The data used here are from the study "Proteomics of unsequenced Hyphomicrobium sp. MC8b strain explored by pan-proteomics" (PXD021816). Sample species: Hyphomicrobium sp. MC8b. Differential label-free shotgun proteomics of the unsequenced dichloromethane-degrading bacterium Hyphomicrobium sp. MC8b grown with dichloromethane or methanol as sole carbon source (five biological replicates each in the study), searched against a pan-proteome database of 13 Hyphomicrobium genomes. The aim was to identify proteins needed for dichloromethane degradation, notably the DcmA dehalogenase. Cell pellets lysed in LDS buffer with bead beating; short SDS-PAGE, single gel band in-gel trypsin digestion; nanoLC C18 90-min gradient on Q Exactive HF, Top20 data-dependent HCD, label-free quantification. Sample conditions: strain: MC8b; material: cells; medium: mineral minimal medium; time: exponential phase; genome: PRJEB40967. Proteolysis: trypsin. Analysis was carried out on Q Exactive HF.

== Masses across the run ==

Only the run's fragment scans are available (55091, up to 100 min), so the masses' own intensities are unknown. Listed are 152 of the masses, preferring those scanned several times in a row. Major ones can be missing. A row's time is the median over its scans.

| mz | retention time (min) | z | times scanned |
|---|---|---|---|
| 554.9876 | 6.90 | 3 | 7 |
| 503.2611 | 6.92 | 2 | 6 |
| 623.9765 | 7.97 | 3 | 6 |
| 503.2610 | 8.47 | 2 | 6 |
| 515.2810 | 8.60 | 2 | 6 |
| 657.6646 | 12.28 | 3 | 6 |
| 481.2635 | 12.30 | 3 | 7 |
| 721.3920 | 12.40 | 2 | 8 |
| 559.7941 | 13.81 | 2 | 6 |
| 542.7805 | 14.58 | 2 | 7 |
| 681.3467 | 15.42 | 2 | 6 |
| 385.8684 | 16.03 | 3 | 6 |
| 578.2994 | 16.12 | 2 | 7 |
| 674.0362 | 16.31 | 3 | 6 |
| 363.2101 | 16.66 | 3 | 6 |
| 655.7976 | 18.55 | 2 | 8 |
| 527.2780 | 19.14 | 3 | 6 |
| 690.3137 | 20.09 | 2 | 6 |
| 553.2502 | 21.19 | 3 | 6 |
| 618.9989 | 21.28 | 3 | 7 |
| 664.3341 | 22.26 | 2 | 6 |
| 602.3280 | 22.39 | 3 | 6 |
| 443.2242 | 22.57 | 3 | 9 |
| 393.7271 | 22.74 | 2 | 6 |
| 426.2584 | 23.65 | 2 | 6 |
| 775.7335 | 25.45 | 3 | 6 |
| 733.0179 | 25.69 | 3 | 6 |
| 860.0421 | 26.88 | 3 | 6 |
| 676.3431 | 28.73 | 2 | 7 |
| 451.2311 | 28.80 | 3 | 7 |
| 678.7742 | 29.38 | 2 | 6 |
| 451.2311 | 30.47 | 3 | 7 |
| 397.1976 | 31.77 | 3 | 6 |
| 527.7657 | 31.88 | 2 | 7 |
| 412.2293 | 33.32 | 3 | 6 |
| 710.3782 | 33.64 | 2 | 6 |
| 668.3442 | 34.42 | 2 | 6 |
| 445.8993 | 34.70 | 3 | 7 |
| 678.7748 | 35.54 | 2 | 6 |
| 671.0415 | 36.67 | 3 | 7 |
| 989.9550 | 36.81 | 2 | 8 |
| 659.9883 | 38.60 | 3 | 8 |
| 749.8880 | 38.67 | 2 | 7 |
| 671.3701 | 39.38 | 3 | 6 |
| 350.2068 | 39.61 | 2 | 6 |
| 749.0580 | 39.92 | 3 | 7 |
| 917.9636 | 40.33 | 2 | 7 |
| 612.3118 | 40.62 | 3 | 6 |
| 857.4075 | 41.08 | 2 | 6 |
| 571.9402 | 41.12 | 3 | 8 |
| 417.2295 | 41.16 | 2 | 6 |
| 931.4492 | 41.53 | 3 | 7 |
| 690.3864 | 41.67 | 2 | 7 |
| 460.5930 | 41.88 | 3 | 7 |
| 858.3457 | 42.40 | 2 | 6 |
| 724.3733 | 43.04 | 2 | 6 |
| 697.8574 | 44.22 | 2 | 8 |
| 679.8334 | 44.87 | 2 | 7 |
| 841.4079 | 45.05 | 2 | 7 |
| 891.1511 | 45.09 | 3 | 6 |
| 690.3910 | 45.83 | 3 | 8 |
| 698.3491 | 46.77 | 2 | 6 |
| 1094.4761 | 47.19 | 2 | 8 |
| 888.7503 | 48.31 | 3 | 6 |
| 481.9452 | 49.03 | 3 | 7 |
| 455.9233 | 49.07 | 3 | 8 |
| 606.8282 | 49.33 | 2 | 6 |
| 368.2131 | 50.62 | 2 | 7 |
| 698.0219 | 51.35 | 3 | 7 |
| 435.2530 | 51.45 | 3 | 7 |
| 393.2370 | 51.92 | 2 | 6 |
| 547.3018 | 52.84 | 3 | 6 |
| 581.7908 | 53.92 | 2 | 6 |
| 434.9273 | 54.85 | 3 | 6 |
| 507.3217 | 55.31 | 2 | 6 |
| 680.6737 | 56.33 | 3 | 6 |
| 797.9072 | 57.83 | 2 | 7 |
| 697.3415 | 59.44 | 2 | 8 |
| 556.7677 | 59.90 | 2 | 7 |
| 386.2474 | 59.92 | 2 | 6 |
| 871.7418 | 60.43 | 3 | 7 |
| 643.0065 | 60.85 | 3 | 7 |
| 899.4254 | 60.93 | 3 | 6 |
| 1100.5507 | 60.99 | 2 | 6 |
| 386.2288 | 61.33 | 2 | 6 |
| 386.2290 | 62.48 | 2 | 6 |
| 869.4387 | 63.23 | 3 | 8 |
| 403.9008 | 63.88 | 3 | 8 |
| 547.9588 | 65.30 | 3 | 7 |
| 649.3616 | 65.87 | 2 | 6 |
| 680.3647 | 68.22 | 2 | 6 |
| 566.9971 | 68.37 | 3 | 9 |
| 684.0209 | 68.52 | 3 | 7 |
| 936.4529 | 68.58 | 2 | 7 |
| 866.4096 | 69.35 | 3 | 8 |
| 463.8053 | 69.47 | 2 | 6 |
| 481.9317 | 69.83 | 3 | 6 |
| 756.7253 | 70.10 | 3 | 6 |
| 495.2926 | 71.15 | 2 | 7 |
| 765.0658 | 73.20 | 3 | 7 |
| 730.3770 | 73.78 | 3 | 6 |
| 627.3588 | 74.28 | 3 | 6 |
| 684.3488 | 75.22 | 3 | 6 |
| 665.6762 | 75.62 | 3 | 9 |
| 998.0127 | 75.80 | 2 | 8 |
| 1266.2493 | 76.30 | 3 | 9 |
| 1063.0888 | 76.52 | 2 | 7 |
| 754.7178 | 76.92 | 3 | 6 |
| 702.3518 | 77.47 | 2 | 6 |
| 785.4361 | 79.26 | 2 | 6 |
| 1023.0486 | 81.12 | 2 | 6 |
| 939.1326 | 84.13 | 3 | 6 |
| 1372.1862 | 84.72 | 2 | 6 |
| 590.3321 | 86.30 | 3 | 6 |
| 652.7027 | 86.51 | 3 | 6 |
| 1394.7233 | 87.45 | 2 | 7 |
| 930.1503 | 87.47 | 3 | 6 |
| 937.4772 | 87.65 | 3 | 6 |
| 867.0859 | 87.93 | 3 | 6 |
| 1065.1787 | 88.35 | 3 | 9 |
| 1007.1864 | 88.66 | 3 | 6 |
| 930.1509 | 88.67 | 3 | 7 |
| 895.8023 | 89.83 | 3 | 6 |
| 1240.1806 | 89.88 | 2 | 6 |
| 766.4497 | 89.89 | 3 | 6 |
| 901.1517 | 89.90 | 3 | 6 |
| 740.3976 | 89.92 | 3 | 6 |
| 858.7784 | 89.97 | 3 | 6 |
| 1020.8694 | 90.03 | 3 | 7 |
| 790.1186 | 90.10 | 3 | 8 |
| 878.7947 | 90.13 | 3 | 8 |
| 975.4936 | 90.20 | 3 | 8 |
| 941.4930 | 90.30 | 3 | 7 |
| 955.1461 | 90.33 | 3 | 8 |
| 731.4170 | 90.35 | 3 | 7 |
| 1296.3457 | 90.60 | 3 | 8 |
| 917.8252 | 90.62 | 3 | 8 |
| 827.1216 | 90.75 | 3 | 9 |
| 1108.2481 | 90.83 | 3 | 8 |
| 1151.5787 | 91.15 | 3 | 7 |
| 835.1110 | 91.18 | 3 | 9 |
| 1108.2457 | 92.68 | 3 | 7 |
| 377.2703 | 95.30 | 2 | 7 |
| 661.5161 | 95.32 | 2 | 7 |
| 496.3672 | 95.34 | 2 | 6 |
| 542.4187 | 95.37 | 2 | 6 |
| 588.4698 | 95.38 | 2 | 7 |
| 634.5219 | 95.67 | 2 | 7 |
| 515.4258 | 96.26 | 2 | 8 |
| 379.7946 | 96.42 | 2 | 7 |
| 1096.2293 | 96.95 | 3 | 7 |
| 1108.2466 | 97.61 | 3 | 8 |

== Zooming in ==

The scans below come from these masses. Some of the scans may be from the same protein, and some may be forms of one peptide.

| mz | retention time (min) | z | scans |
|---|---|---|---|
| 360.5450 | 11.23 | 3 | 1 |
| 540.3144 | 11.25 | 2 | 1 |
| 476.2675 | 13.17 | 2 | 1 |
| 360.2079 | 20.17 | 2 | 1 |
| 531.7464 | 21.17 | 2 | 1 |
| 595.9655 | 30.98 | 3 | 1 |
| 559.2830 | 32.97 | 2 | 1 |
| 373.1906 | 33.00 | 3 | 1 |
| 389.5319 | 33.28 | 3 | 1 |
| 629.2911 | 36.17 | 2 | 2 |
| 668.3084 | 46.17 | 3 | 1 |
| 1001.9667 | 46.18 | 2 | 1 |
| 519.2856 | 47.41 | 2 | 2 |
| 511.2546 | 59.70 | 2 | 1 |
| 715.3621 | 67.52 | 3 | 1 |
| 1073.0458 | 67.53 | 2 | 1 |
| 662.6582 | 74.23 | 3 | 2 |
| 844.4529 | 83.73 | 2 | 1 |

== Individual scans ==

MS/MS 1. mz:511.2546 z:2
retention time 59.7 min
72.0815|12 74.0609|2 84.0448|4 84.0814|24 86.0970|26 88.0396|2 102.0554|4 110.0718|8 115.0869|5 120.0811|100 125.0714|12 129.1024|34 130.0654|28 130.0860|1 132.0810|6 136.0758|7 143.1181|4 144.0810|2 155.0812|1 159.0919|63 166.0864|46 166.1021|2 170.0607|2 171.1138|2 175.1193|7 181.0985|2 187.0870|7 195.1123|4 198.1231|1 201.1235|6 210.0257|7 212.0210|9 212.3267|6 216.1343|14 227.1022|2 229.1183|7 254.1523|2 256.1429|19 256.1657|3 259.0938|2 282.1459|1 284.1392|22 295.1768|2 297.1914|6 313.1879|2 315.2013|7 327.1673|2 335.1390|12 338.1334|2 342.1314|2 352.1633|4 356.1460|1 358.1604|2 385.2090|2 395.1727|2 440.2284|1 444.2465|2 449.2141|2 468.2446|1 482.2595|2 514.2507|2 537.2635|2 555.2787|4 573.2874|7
Peak identities:
166.0864 → y1 +F
352.1633 → y2 +W
449.2141 → y3 +P
216.1343 → b2 +SK
315.2013 → b3 +V
444.2465 → b4 +E
573.2874 → b5 +E
198.1231 → b2-H2O
297.1914 → b3-H2O
555.2787 → b5-H2O
201.1235 → int VE-CO
227.1022 → int EP
229.1183 → int VE
256.1429 → int PW-CO
259.0938 → int EE
284.1392 → int PW
338.1334 → int EEP-H2O
356.1460 → int EEP
358.1604 → int VEE
72.0815 → imm V
84.0448 → imm E-H2O
84.0814 → imm K-NH3
102.0554 → imm E
120.0811 → imm F
159.0919 → imm W
Putative peptide: SKVEEPWF (prob. 99%)
Source protein: Citrate lyase subunit beta / citryl-CoA lyase (SAMN04488557_3281, A0A1I7NSU5, Hyphomicrobium facile)

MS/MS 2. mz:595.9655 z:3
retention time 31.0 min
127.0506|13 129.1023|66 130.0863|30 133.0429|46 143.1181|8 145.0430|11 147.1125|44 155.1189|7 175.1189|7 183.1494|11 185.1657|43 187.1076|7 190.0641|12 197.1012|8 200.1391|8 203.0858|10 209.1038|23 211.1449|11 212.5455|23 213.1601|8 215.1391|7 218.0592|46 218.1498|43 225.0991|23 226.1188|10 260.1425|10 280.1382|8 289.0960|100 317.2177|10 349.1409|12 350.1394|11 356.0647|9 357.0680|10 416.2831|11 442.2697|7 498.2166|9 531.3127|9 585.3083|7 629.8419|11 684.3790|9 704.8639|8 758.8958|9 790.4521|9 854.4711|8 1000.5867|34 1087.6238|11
Peak identities:
147.1125 → y1 +K
218.1498 → y2 +A
317.2177 → y3 +V
416.2831 → y4 +V
531.3127 → y5 +D
790.4521 → y7 +MK
1000.5867 → y9 +PI
1087.6238 → y10 +S
218.0592 → b2 +C[+57.0215]G
289.0960 → b3 +A
350.1394 → b7++
129.1023 → y1-H2O
130.0863 → y1-NH3
200.1391 → y2-H2O
133.0429 → a1
190.0641 → a2
183.1494 → int PI-CO
197.1012 → int HS-CO
203.0858 → int AM
209.1038 → int AH
211.1449 → int PI
225.0991 → int HS
260.1425 → int MK
280.1382 → int AAH
585.3083 → int PIMKD
684.3790 → int PIMKDV
Putative peptide: C[+57.0215]GAMAAHSPIMKDVVAK (prob. 99%)
Source protein: Phosphoribosylformylglycinamidine synthase subunit PurQ (purQ, N0BE24, Hyphomicrobium denitrificans)

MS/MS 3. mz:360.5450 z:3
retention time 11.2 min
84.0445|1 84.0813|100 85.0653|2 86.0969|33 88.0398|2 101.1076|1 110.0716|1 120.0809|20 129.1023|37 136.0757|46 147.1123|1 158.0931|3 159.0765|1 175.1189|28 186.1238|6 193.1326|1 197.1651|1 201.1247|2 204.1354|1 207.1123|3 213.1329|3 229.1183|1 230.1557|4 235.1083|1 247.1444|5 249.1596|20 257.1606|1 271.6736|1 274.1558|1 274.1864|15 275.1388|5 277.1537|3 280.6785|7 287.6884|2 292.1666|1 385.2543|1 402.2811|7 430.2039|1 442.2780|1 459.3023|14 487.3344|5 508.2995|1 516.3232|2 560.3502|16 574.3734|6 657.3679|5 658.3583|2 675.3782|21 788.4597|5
Peak identities:
175.1189 → y1 +R
274.1864 → y2 +V
402.2811 → y3 +K
459.3023 → y4 +G
230.1557 → y4++
560.3502 → y5 +T
280.6785 → y5++
675.3782 → y6 +D
788.4597 → y7 +I
292.1666 → b2 +KY
158.0931 → y1-NH3
257.1606 → y2-NH3
385.2543 → y3-NH3
193.1326 → y3-NH3++
442.2780 → y4-NH3
271.6736 → y5-H2O++
657.3679 → y6-H2O
274.1558 → b2-H2O
275.1388 → b2-NH3
101.1076 → a1
159.0765 → int TG
186.1238 → int GK
201.1247 → int ID-CO
229.1183 → int ID
249.1596 → int YI-CO
277.1537 → int YI
84.0813 → imm K-NH3
86.0969 → imm L/I
88.0398 → imm D
136.0757 → imm Y
Putative peptide: KYIDTGKVR (prob. 99%)
Source protein: DSBA oxidoreductase (HYPDE_37953, N0BAG4, Hyphomicrobium denitrificans)

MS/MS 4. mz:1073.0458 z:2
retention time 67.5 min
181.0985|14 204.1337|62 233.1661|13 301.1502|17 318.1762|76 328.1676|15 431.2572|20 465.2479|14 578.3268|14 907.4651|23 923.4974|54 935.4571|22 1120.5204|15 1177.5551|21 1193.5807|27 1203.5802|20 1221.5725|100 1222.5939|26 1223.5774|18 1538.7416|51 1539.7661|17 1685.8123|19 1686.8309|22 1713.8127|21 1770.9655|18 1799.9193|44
Peak identities:
204.1337 → y2 +GK
318.1762 → y3 +N
431.2572 → y4 +I
578.3268 → y5 +F
923.4974 → y8 +PTF
935.4571 → b9
1120.5204 → b11 +NA
1221.5725 → b12 +T
1713.8127 → b16
301.1502 → y3-NH3
1203.5802 → b12-H2O
907.4651 → a9
1193.5807 → a12
1685.8123 → a16
Putative peptide: TRASDTFGVNATPTFFINGK selected as M+1 (prob. 90%)
Source protein: DSBA oxidoreductase (HYPDE_37953, N0BAG4, Hyphomicrobium denitrificans)

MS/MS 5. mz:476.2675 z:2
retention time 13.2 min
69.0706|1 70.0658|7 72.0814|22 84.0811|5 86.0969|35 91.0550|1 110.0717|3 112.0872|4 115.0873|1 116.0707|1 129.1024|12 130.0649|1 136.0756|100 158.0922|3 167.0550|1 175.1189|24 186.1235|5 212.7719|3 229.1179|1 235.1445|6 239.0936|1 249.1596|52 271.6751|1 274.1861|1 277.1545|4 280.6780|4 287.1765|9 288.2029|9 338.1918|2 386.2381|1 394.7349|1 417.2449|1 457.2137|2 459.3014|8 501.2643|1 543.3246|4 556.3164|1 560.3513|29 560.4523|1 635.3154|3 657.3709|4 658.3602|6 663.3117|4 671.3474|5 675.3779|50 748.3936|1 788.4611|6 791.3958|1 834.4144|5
Relative to scan 3, the neutral mass is about 128.09 Da lighter. Recurring here: that scan's y1, y2, y4, y5, y5++, y6 and y7.
Peak identities:
175.1189 → y1 +R
274.1861 → y2 +V
459.3014 → y4 +GK
560.3513 → y5 +T
280.6780 → y5++
675.3779 → y6 +D
338.1918 → y6++
788.4611 → y7 +I
394.7349 → y7++
277.1545 → b2 +YI
158.0922 → y1-NH3
543.3246 → y5-NH3
271.6751 → y5-H2O++
657.3709 → y6-H2O
249.1596 → a2
186.1235 → int GK
229.1179 → int ID
386.2381 → int TGKV
72.0814 → imm V
84.0811 → imm K-NH3
86.0969 → imm L/I
112.0872 → imm R-NH3
136.0756 → imm Y
Putative peptide: YIDTGKVR (prob. 99%)
Source protein: DSBA oxidoreductase (HYPDE_37953, N0BAG4, Hyphomicrobium denitrificans)

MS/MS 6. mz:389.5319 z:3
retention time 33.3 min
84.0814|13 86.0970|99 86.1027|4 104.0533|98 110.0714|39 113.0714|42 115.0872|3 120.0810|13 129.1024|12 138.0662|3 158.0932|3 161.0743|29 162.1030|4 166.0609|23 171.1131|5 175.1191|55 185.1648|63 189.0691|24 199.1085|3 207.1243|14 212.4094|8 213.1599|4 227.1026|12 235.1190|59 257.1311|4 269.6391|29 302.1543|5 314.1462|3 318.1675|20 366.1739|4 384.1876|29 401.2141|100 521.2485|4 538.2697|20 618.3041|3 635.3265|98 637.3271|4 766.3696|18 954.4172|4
Peak identities:
175.1191 → y1 +R
538.2697 → y4 +HPE
269.6391 → y4++
635.3265 → y5 +P
318.1675 → y5++
954.4172 → y8 +GMM
213.1599 → b2 +VL
401.2141 → b4 +GM
766.3696 → b7 +MPH
158.0932 → y1-NH3
384.1876 → y3-NH3
521.2485 → y4-NH3
618.3041 → y5-NH3
185.1648 → a2
161.0743 → int GM-CO
171.1131 → int LG
189.0691 → int GM
199.1085 → int PE-CO
207.1243 → int PH-CO
227.1026 → int PE
235.1190 → int PH
302.1543 → int LGM
86.0970 → imm L/I
104.0533 → imm M
110.0714 → imm H
Putative peptide: VLGMMPHPER (prob. 99%)
Source protein: Phosphoribosylformylglycinamidine synthase subunit PurQ (purQ, N0BE24, Hyphomicrobium denitrificans)

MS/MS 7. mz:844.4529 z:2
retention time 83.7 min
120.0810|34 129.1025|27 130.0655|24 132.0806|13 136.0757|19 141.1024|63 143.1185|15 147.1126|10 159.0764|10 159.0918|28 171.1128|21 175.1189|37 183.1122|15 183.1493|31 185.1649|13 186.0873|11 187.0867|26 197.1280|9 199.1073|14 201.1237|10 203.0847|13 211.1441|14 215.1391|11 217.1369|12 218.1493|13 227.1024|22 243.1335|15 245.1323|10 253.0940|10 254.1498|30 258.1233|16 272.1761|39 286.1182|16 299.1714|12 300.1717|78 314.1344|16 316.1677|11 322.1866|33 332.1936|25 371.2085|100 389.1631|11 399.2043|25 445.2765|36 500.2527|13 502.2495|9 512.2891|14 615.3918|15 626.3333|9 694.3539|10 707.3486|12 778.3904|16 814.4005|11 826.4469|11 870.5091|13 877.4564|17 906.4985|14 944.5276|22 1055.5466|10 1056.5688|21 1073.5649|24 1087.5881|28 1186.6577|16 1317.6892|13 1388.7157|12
Peak identities:
147.1126 → y1 +K
218.1493 → y2 +A
332.1936 → y3 +N
445.2765 → y4 +I
615.3918 → y6 +GI
944.5276 → y9 +TPM
1073.5649 → y10 +E
1186.6577 → y11 +I
1317.6892 → y12 +M
1388.7157 → y13 +A
300.1717 → b2 +LW
371.2085 → b3 +A
502.2495 → b4 +M
129.1025 → y1-H2O
201.1237 → y2-NH3
826.4469 → y8-NH3
1055.5466 → y10-H2O
272.1761 → a2
299.1714 → int INA
316.1677 → int AMI
389.1631 → int WAM
399.2043 → int PMGI
512.2891 → int PMGII
626.3333 → int PMGIIN
159.0918 → imm W
Putative peptide: LWAMIETPMGIINAK (prob. 99%)
Source protein: Citrate lyase subunit beta / citryl-CoA lyase (SAMN04488557_3281, A0A1I7NSU5, Hyphomicrobium facile)

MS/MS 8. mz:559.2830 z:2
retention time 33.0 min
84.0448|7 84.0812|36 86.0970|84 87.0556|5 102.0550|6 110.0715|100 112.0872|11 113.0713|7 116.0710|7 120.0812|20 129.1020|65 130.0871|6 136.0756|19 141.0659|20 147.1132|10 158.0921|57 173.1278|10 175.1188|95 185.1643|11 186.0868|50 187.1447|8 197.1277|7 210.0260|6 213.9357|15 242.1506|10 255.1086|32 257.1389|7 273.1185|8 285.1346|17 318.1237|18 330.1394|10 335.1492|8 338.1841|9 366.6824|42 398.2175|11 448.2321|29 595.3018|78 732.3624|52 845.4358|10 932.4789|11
Peak identities:
175.1188 → y1 +R
335.1492 → y2 +C[+57.0215]
448.2321 → y3 +I
595.3018 → y4 +F
732.3624 → y5 +H
366.6824 → y5++
845.4358 → y6 +L
932.4789 → y7 +S
186.0868 → b2 +NA
273.1185 → b3 +S
318.1237 → y2-NH3
255.1086 → b3-H2O
87.0556 → a1
158.0921 → a2
257.1389 → int HF-CO
285.1346 → int HF
338.1841 → int SLH
398.2175 → int LHF
86.0970 → imm L/I
110.0715 → imm H
112.0872 → imm R-NH3
120.0812 → imm F
Putative peptide: NASLHFIC[+57.0215]R (prob. 99%)
Source protein: Phosphoribosylformylglycinamidine synthase subunit PurQ (purQ, N0BE24, Hyphomicrobium denitrificans)

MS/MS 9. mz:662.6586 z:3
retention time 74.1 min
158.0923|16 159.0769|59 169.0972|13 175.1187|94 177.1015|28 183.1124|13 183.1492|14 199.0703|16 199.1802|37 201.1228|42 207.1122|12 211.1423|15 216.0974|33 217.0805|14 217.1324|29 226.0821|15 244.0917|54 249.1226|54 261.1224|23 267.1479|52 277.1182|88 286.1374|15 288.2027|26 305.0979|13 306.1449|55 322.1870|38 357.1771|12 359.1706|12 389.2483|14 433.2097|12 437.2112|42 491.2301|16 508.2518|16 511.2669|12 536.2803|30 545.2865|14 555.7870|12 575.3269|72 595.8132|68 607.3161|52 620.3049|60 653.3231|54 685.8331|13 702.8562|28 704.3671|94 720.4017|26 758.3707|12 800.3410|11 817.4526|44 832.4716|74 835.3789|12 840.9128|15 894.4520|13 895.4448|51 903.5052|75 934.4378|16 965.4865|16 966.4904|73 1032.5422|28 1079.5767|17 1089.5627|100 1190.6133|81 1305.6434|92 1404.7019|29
Peak identities:
175.1187 → y1 +R
288.2027 → y2 +I
389.2483 → y3 +T
575.3269 → y4 +W
704.3671 → y5 +E
832.4716 → y6 +K
903.5052 → y7 +A
1032.5422 → y8 +E
1089.5627 → y9 +G
545.2865 → y9++
1190.6133 → y10 +T
595.8132 → y10++
1305.6434 → y11 +D
653.3231 → y11++
1404.7019 → y12 +V
702.8562 → y12++
840.9128 → y14++ +FE
159.0769 → b2 +TG
306.1449 → b3 +F
158.0923 → y1-NH3
536.2803 → y9-H2O++
758.3707 → y13-H2O++
934.4378 → y16-NH3++
199.0703 → int DT-H2O
217.0805 → int DT
249.1226 → int FE-CO
277.1182 → int FE
Putative peptide: TGFFEVDTGEAKEWTIR (prob. 99%)
Source protein: Uncharacterized membrane protein (SAMN04488557_0602, A0A1I7MWR4, Hyphomicrobium facile)

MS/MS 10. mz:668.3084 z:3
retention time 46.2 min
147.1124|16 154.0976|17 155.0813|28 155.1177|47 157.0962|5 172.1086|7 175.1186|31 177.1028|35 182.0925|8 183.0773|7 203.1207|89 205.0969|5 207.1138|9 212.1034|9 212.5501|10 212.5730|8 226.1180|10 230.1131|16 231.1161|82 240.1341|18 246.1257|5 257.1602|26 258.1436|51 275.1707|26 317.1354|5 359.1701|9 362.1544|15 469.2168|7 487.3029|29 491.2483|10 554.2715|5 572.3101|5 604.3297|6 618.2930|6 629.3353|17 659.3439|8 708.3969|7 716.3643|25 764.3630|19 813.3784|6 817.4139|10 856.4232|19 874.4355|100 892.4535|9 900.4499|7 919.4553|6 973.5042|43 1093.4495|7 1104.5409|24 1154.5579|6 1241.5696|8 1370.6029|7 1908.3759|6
Peak identities:
147.1124 → y1 +K
275.1707 → y2 +Q
491.2483 → y4 +TD
246.1257 → y4++
604.3297 → y5 +L
764.3630 → y6 +C[+57.0215]
892.4535 → y7 +K
1154.5579 → y9 +FD
1241.5696 → y10 +S
1370.6029 → y11 +E
257.1602 → y2-H2O
258.1436 → y2-NH3
874.4355 → y7-H2O
182.0925 → b2-H2O
183.0773 → b2-NH3
1093.4495 → b10-H2O
172.1086 → a2
Putative peptide: QAGFTQESFDKC[+57.0215]LTDQK (prob. 99%)
Source protein: DSBA oxidoreductase (HYPDE_37953, N0BAG4, Hyphomicrobium denitrificans)

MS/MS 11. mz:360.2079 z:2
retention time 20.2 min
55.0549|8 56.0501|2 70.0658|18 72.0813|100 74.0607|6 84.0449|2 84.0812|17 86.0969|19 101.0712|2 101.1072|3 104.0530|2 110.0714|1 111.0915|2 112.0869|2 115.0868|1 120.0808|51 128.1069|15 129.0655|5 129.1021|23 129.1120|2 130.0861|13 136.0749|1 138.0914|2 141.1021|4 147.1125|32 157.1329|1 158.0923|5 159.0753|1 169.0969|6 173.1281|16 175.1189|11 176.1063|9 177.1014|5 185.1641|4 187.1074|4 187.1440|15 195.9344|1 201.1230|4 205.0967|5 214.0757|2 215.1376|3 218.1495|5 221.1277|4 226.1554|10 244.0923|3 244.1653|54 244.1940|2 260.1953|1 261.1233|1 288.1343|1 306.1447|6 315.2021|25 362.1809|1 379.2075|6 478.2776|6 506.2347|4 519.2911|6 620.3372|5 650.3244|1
Peak identities:
147.1125 → y1 +K
244.1653 → y2 +P
315.2021 → y3 +A
519.2911 → y5 +GF
620.3372 → y6 +T
201.1230 → b2 +VT
129.1021 → y1-H2O
130.0861 → y1-NH3
226.1554 → y2-H2O
173.1281 → a2
141.1021 → int AP-CO
159.0753 → int TG
169.0969 → int AP
177.1014 → int GF-CO
205.0967 → int GF
288.1343 → int TGF-H2O
306.1447 → int TGF
70.0658 → imm P
72.0813 → imm V
74.0607 → imm T
84.0812 → imm K-NH3
101.1072 → imm K
120.0808 → imm F
Putative peptide: VTGFAPK (prob. 75%); or other (prob. 25%)
Source protein: Phosphoribosylformylglycinamidine synthase subunit PurQ (purQ, N0BE24, Hyphomicrobium denitrificans), if the peptide is right

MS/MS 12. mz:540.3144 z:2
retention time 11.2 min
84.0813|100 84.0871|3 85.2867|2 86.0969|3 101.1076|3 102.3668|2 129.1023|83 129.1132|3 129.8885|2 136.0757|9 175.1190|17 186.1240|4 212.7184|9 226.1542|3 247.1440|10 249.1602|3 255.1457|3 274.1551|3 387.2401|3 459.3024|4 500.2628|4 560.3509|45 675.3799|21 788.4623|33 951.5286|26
The same neutral mass as scan 3, at another charge and at about the same time. The peaks in common include that scan's y1, y4, y5, y6 and y7.
Peak identities:
175.1190 → y1 +R
459.3024 → y4 +GKV
560.3509 → y5 +T
675.3799 → y6 +D
788.4623 → y7 +I
951.5286 → y8 +Y
274.1551 → b2-H2O
387.2401 → b3-H2O
101.1076 → a1
186.1240 → int GK
84.0813 → imm K-NH3
86.0969 → imm L/I
129.1132 → imm R
136.0757 → imm Y
Putative peptide: KYIDTGKVR (prob. 99%)
Source protein: DSBA oxidoreductase (HYPDE_37953, N0BAG4, Hyphomicrobium denitrificans)

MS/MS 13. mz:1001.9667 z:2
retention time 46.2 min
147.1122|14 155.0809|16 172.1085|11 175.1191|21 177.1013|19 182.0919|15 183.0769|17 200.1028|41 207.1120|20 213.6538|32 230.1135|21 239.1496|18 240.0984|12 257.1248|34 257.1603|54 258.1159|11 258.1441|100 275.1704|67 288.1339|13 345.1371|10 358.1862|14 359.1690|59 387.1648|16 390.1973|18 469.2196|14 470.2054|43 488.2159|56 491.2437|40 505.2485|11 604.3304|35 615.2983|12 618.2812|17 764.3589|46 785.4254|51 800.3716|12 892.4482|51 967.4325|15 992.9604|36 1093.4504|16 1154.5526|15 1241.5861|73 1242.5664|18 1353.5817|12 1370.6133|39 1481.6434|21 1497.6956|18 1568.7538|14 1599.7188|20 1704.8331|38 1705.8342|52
The same neutral mass as scan 10, in a different charge state and at about the same time. Shared peaks include that scan's y2, y4, y5, y6, y7, y9, y10 and y11.
Peak identities:
147.1122 → y1 +K
275.1704 → y2 +Q
390.1973 → y3 +D
491.2437 → y4 +T
604.3304 → y5 +L
764.3589 → y6 +C[+57.0215]
892.4482 → y7 +K
1154.5526 → y9 +FD
1241.5861 → y10 +S
1370.6133 → y11 +E
1599.7188 → y13 +TQ
800.3716 → y13++
200.1028 → b2 +QA
257.1248 → b3 +G
505.2485 → b5 +FT
257.1603 → y2-H2O
258.1441 → y2-NH3
1353.5817 → y11-NH3
1481.6434 → y12-NH3
182.0919 → b2-H2O
183.0769 → b2-NH3
240.0984 → b3-NH3
387.1648 → b4-NH3
488.2159 → b5-NH3
615.2983 → b6-H2O
1093.4504 → b10-H2O
172.1085 → a2
992.9604 → prec-H2O++
230.1135 → int TQ
345.1371 → int QES
Putative peptide: QAGFTQESFDKC[+57.0215]LTDQK (prob. 99%)
Source protein: DSBA oxidoreductase (HYPDE_37953, N0BAG4, Hyphomicrobium denitrificans)

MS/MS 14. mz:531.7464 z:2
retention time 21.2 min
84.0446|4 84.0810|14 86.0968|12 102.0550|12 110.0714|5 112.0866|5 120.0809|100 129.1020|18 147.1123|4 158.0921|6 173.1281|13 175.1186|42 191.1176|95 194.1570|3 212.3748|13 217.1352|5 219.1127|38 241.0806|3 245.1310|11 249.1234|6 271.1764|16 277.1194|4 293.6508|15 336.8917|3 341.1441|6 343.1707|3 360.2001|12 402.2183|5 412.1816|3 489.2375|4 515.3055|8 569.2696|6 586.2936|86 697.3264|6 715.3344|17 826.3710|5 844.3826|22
Peak identities:
175.1186 → y1 +R
360.2001 → y3 +NA
489.2375 → y4 +E
586.2936 → y5 +P
293.6508 → y5++
715.3344 → y6 +E
844.3826 → y7 +E
219.1127 → b2 +AF
158.0921 → y1-NH3
343.1707 → y3-NH3
569.2696 → y5-NH3
697.3264 → y6-H2O
826.3710 → y7-H2O
191.1176 → a2
249.1234 → int FE-CO
277.1194 → int FE
341.1441 → int PEN
412.1816 → int PENA
84.0446 → imm E-H2O
102.0550 → imm E
112.0866 → imm R-NH3
120.0809 → imm F
Putative peptide: AFEEPENAR (prob. 99%)
Source protein: Citrate lyase subunit beta / citryl-CoA lyase (SAMN04488557_3281, A0A1I7NSU5, Hyphomicrobium facile)

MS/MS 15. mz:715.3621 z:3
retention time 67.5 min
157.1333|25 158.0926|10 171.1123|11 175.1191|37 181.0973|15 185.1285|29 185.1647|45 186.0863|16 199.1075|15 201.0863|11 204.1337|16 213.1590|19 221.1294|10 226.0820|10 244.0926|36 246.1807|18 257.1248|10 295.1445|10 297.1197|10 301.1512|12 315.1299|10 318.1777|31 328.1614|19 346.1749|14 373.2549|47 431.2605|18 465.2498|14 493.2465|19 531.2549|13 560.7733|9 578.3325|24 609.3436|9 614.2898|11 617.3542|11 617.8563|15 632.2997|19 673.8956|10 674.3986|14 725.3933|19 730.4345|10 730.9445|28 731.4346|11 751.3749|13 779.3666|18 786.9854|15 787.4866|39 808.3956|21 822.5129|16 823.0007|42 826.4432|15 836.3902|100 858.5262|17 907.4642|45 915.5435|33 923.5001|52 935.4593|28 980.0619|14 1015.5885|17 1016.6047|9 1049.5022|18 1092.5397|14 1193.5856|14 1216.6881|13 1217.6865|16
Peak identities:
204.1337 → y2 +GK
318.1777 → y3 +N
431.2605 → y4 +I
578.3325 → y5 +F
725.3933 → y6 +F
826.4432 → y7 +T
923.5001 → y8 +P
531.2549 → b5
632.2997 → b6 +T
779.3666 → b7 +F
836.3902 → b8 +G
935.4593 → b9 +V
1049.5022 → b10 +N
560.7733 → b11++ +A
301.1512 → y3-NH3
257.1248 → b5-H2O++
614.2898 → b6-H2O
751.3749 → a7
808.3956 → a8
907.4642 → a9
346.1749 → int PTF
493.2465 → int PTFF
Putative peptide: TRASDTFGVNATPTFFINGK (prob. 99%)
Source protein: DSBA oxidoreductase (HYPDE_37953, N0BAG4, Hyphomicrobium denitrificans)

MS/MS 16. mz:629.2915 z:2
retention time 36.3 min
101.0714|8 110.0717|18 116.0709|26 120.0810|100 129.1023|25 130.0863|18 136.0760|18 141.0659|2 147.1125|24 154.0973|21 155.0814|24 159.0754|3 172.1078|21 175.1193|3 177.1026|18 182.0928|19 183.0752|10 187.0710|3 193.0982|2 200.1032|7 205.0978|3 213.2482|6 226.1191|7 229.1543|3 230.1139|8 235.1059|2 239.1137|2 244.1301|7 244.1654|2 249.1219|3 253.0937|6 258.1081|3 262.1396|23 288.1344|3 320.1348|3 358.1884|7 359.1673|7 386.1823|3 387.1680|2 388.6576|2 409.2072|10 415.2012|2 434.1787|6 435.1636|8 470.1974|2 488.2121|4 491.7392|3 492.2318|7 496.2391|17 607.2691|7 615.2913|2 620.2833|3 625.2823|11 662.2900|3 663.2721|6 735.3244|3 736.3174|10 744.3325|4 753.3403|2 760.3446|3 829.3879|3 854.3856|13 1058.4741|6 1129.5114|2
Against scan 10, this peptide measures about 745.33 Da lighter. Shared peaks include scan 10's y1. Moved by the same mass: scan 10's y10 to 496.2391 (y4 here), y11 to 625.2823 (y5 here).
Peak identities:
147.1125 → y1 +K
262.1396 → y2 +D
409.2072 → y3 +F
496.2391 → y4 +S
625.2823 → y5 +E
753.3403 → y6 +Q
854.3856 → y7 +T
1058.4741 → y9 +GF
1129.5114 → y10 +A
200.1032 → b2 +QA
129.1023 → y1-H2O
130.0863 → y1-NH3
244.1301 → y2-H2O
607.2691 → y5-H2O
735.3244 → y6-H2O
736.3174 → y6-NH3
182.0928 → b2-H2O
183.0752 → b2-NH3
239.1137 → b3-H2O
386.1823 → b4-H2O
387.1680 → b4-NH3
488.2121 → b5-NH3
615.2913 → b6-H2O
744.3325 → b7-H2O
101.0714 → a1
172.1078 → a2
620.2833 → prec-H2O++
177.1026 → int GF-CO
205.0978 → int GF
230.1139 → int TQ
235.1059 → int SF
249.1219 → int FT
258.1081 → int QE
120.0810 → imm F
Putative peptide: QAGFTQESFDK (prob. 99%)
Source protein: DSBA oxidoreductase (HYPDE_37953, N0BAG4, Hyphomicrobium denitrificans)

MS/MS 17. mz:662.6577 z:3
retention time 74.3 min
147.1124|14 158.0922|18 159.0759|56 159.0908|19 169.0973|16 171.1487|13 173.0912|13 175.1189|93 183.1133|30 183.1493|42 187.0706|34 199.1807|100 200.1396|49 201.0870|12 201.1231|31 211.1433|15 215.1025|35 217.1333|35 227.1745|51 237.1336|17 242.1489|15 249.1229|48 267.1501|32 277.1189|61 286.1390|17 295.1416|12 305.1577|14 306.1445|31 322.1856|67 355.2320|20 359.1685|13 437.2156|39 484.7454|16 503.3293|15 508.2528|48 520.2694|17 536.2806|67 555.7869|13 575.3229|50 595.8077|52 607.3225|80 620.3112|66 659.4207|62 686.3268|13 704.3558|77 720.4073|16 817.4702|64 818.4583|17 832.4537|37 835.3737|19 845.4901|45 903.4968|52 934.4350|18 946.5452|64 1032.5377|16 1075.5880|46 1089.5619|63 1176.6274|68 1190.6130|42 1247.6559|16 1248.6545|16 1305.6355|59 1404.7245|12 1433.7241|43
Same precursor as scan 9 and at about the same time. Shared peaks include scan 9's y6, y7, y8, y9, y10, y10++, y11 and y12.
Peak identities:
175.1189 → y1 +R
575.3229 → y4 +WTI
704.3558 → y5 +E
832.4537 → y6 +K
903.4968 → y7 +A
1032.5377 → y8 +E
1089.5619 → y9 +G
1190.6130 → y10 +T
595.8077 → y10++
1305.6355 → y11 +D
1404.7245 → y12 +V
159.0759 → b2 +TG
306.1445 → b3 +F
158.0922 → y1-NH3
508.2528 → y8-NH3++
536.2806 → y9-H2O++
934.4350 → y16-NH3++
159.0908 → imm W
Putative peptide: TGFFEVDTGEAKEWTIR (prob. 99%)
Source protein: Uncharacterized membrane protein (SAMN04488557_0602, A0A1I7MWR4, Hyphomicrobium facile)

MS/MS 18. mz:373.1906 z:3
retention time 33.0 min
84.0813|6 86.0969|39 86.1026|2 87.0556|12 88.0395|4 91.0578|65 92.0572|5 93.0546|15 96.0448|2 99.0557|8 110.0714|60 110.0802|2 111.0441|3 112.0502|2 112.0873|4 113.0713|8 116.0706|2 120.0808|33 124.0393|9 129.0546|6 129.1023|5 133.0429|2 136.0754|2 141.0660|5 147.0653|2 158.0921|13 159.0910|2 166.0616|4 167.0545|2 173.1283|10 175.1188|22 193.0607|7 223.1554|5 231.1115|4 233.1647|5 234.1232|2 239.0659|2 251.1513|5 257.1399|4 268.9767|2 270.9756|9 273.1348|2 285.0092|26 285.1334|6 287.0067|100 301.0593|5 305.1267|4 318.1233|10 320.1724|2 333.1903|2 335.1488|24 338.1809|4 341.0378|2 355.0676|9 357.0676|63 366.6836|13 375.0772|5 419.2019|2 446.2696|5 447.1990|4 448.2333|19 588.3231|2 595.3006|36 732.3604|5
Same neutral mass as scan 8, in a different charge state and at about the same time. Recurring here: that scan's y1, y2, y3, y4, y5 and y5++.
Peak identities:
175.1188 → y1 +R
335.1488 → y2 +C[+57.0215]
448.2333 → y3 +I
595.3006 → y4 +F
732.3604 → y5 +H
366.6836 → y5++
318.1233 → y2-NH3
87.0556 → a1
158.0921 → a2
320.1724 → int SLH-H2O
338.1809 → int SLH
86.0969 → imm L/I
110.0714 → imm H
112.0873 → imm R-NH3
120.0808 → imm F
133.0429 → imm C(cam)
Putative peptide: NASLHFIC[+57.0215]R (prob. 99%)
Source protein: Phosphoribosylformylglycinamidine synthase subunit PurQ (purQ, N0BE24, Hyphomicrobium denitrificans)

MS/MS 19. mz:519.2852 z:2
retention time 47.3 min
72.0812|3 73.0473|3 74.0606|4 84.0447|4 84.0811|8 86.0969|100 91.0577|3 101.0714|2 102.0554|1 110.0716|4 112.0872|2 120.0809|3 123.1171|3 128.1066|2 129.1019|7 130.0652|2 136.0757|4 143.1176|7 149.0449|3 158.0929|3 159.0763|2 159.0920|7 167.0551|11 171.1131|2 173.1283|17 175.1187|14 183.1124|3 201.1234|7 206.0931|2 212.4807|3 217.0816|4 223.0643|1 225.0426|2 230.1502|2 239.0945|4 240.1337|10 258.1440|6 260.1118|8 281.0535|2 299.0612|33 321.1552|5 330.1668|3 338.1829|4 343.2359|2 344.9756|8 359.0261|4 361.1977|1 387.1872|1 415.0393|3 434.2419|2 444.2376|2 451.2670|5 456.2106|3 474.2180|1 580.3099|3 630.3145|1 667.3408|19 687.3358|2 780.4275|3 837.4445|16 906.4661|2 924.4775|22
Peak identities: none
Putative peptide: unknown

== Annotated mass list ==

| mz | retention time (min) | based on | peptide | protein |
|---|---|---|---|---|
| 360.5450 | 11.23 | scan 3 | KYIDTGKVR | DSBA oxidoreductase (N0BAG4) |
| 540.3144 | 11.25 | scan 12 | KYIDTGKVR | DSBA oxidoreductase (N0BAG4) |
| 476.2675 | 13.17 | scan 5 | YIDTGKVR | DSBA oxidoreductase (N0BAG4) |
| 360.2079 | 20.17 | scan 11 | VTGFAPK (uncertain) | purQ, if the peptide is right |
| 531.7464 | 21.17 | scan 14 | AFEEPENAR | Citrate lyase subunit beta / citryl-CoA lyase (A0A1I7NSU5) |
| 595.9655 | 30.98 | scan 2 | C[+57.0215]GAMAAHSPIMKDVVAK | purQ |
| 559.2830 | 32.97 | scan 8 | NASLHFIC[+57.0215]R | purQ |
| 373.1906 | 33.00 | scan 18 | NASLHFIC[+57.0215]R | purQ |
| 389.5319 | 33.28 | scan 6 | VLGMMPHPER | purQ |
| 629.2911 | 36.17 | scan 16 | QAGFTQESFDK | DSBA oxidoreductase (N0BAG4) |
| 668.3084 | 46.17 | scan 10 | QAGFTQESFDKC[+57.0215]LTDQK | DSBA oxidoreductase (N0BAG4) |
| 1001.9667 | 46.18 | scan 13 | QAGFTQESFDKC[+57.0215]LTDQK | DSBA oxidoreductase (N0BAG4) |
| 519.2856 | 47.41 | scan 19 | unassigned | - |
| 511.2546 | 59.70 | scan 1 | SKVEEPWF | Citrate lyase subunit beta / citryl-CoA lyase (A0A1I7NSU5) |
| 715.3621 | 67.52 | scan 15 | TRASDTFGVNATPTFFINGK | DSBA oxidoreductase (N0BAG4) |
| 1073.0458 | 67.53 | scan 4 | TRASDTFGVNATPTFFINGK selected as M+1 | DSBA oxidoreductase (N0BAG4) |
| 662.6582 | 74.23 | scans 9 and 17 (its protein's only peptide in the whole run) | TGFFEVDTGEAKEWTIR | Uncharacterized membrane protein (A0A1I7MWR4) (rests on one peptide) |
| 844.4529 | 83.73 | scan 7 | LWAMIETPMGIINAK | Citrate lyase subunit beta / citryl-CoA lyase (A0A1I7NSU5) |

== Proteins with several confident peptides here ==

- Scans 1, 7 and 14: 3 peptides of Citrate lyase subunit beta / citryl-CoA lyase (SAMN04488557_3281, A0A1I7NSU5, Hyphomicrobium facile). These scans cover residues 121-135, 251-259 and 292-299 of its 299 residues.
- Scans 2, 6, 8 and 18: 3 peptides of Phosphoribosylformylglycinamidine synthase subunit PurQ (purQ, N0BE24, Hyphomicrobium denitrificans). These scans cover residues 60-76, 106-114 and 198-207 of its 234 residues. Scan 11 may belong here too.
- Scans 3, 4, 5, 10, 12, 13, 15 and 16: 5 peptides of DSBA oxidoreductase (HYPDE_37953, N0BAG4, Hyphomicrobium denitrificans). These scans cover residues 100-108, 166-182 and 192-211 of its 233 residues.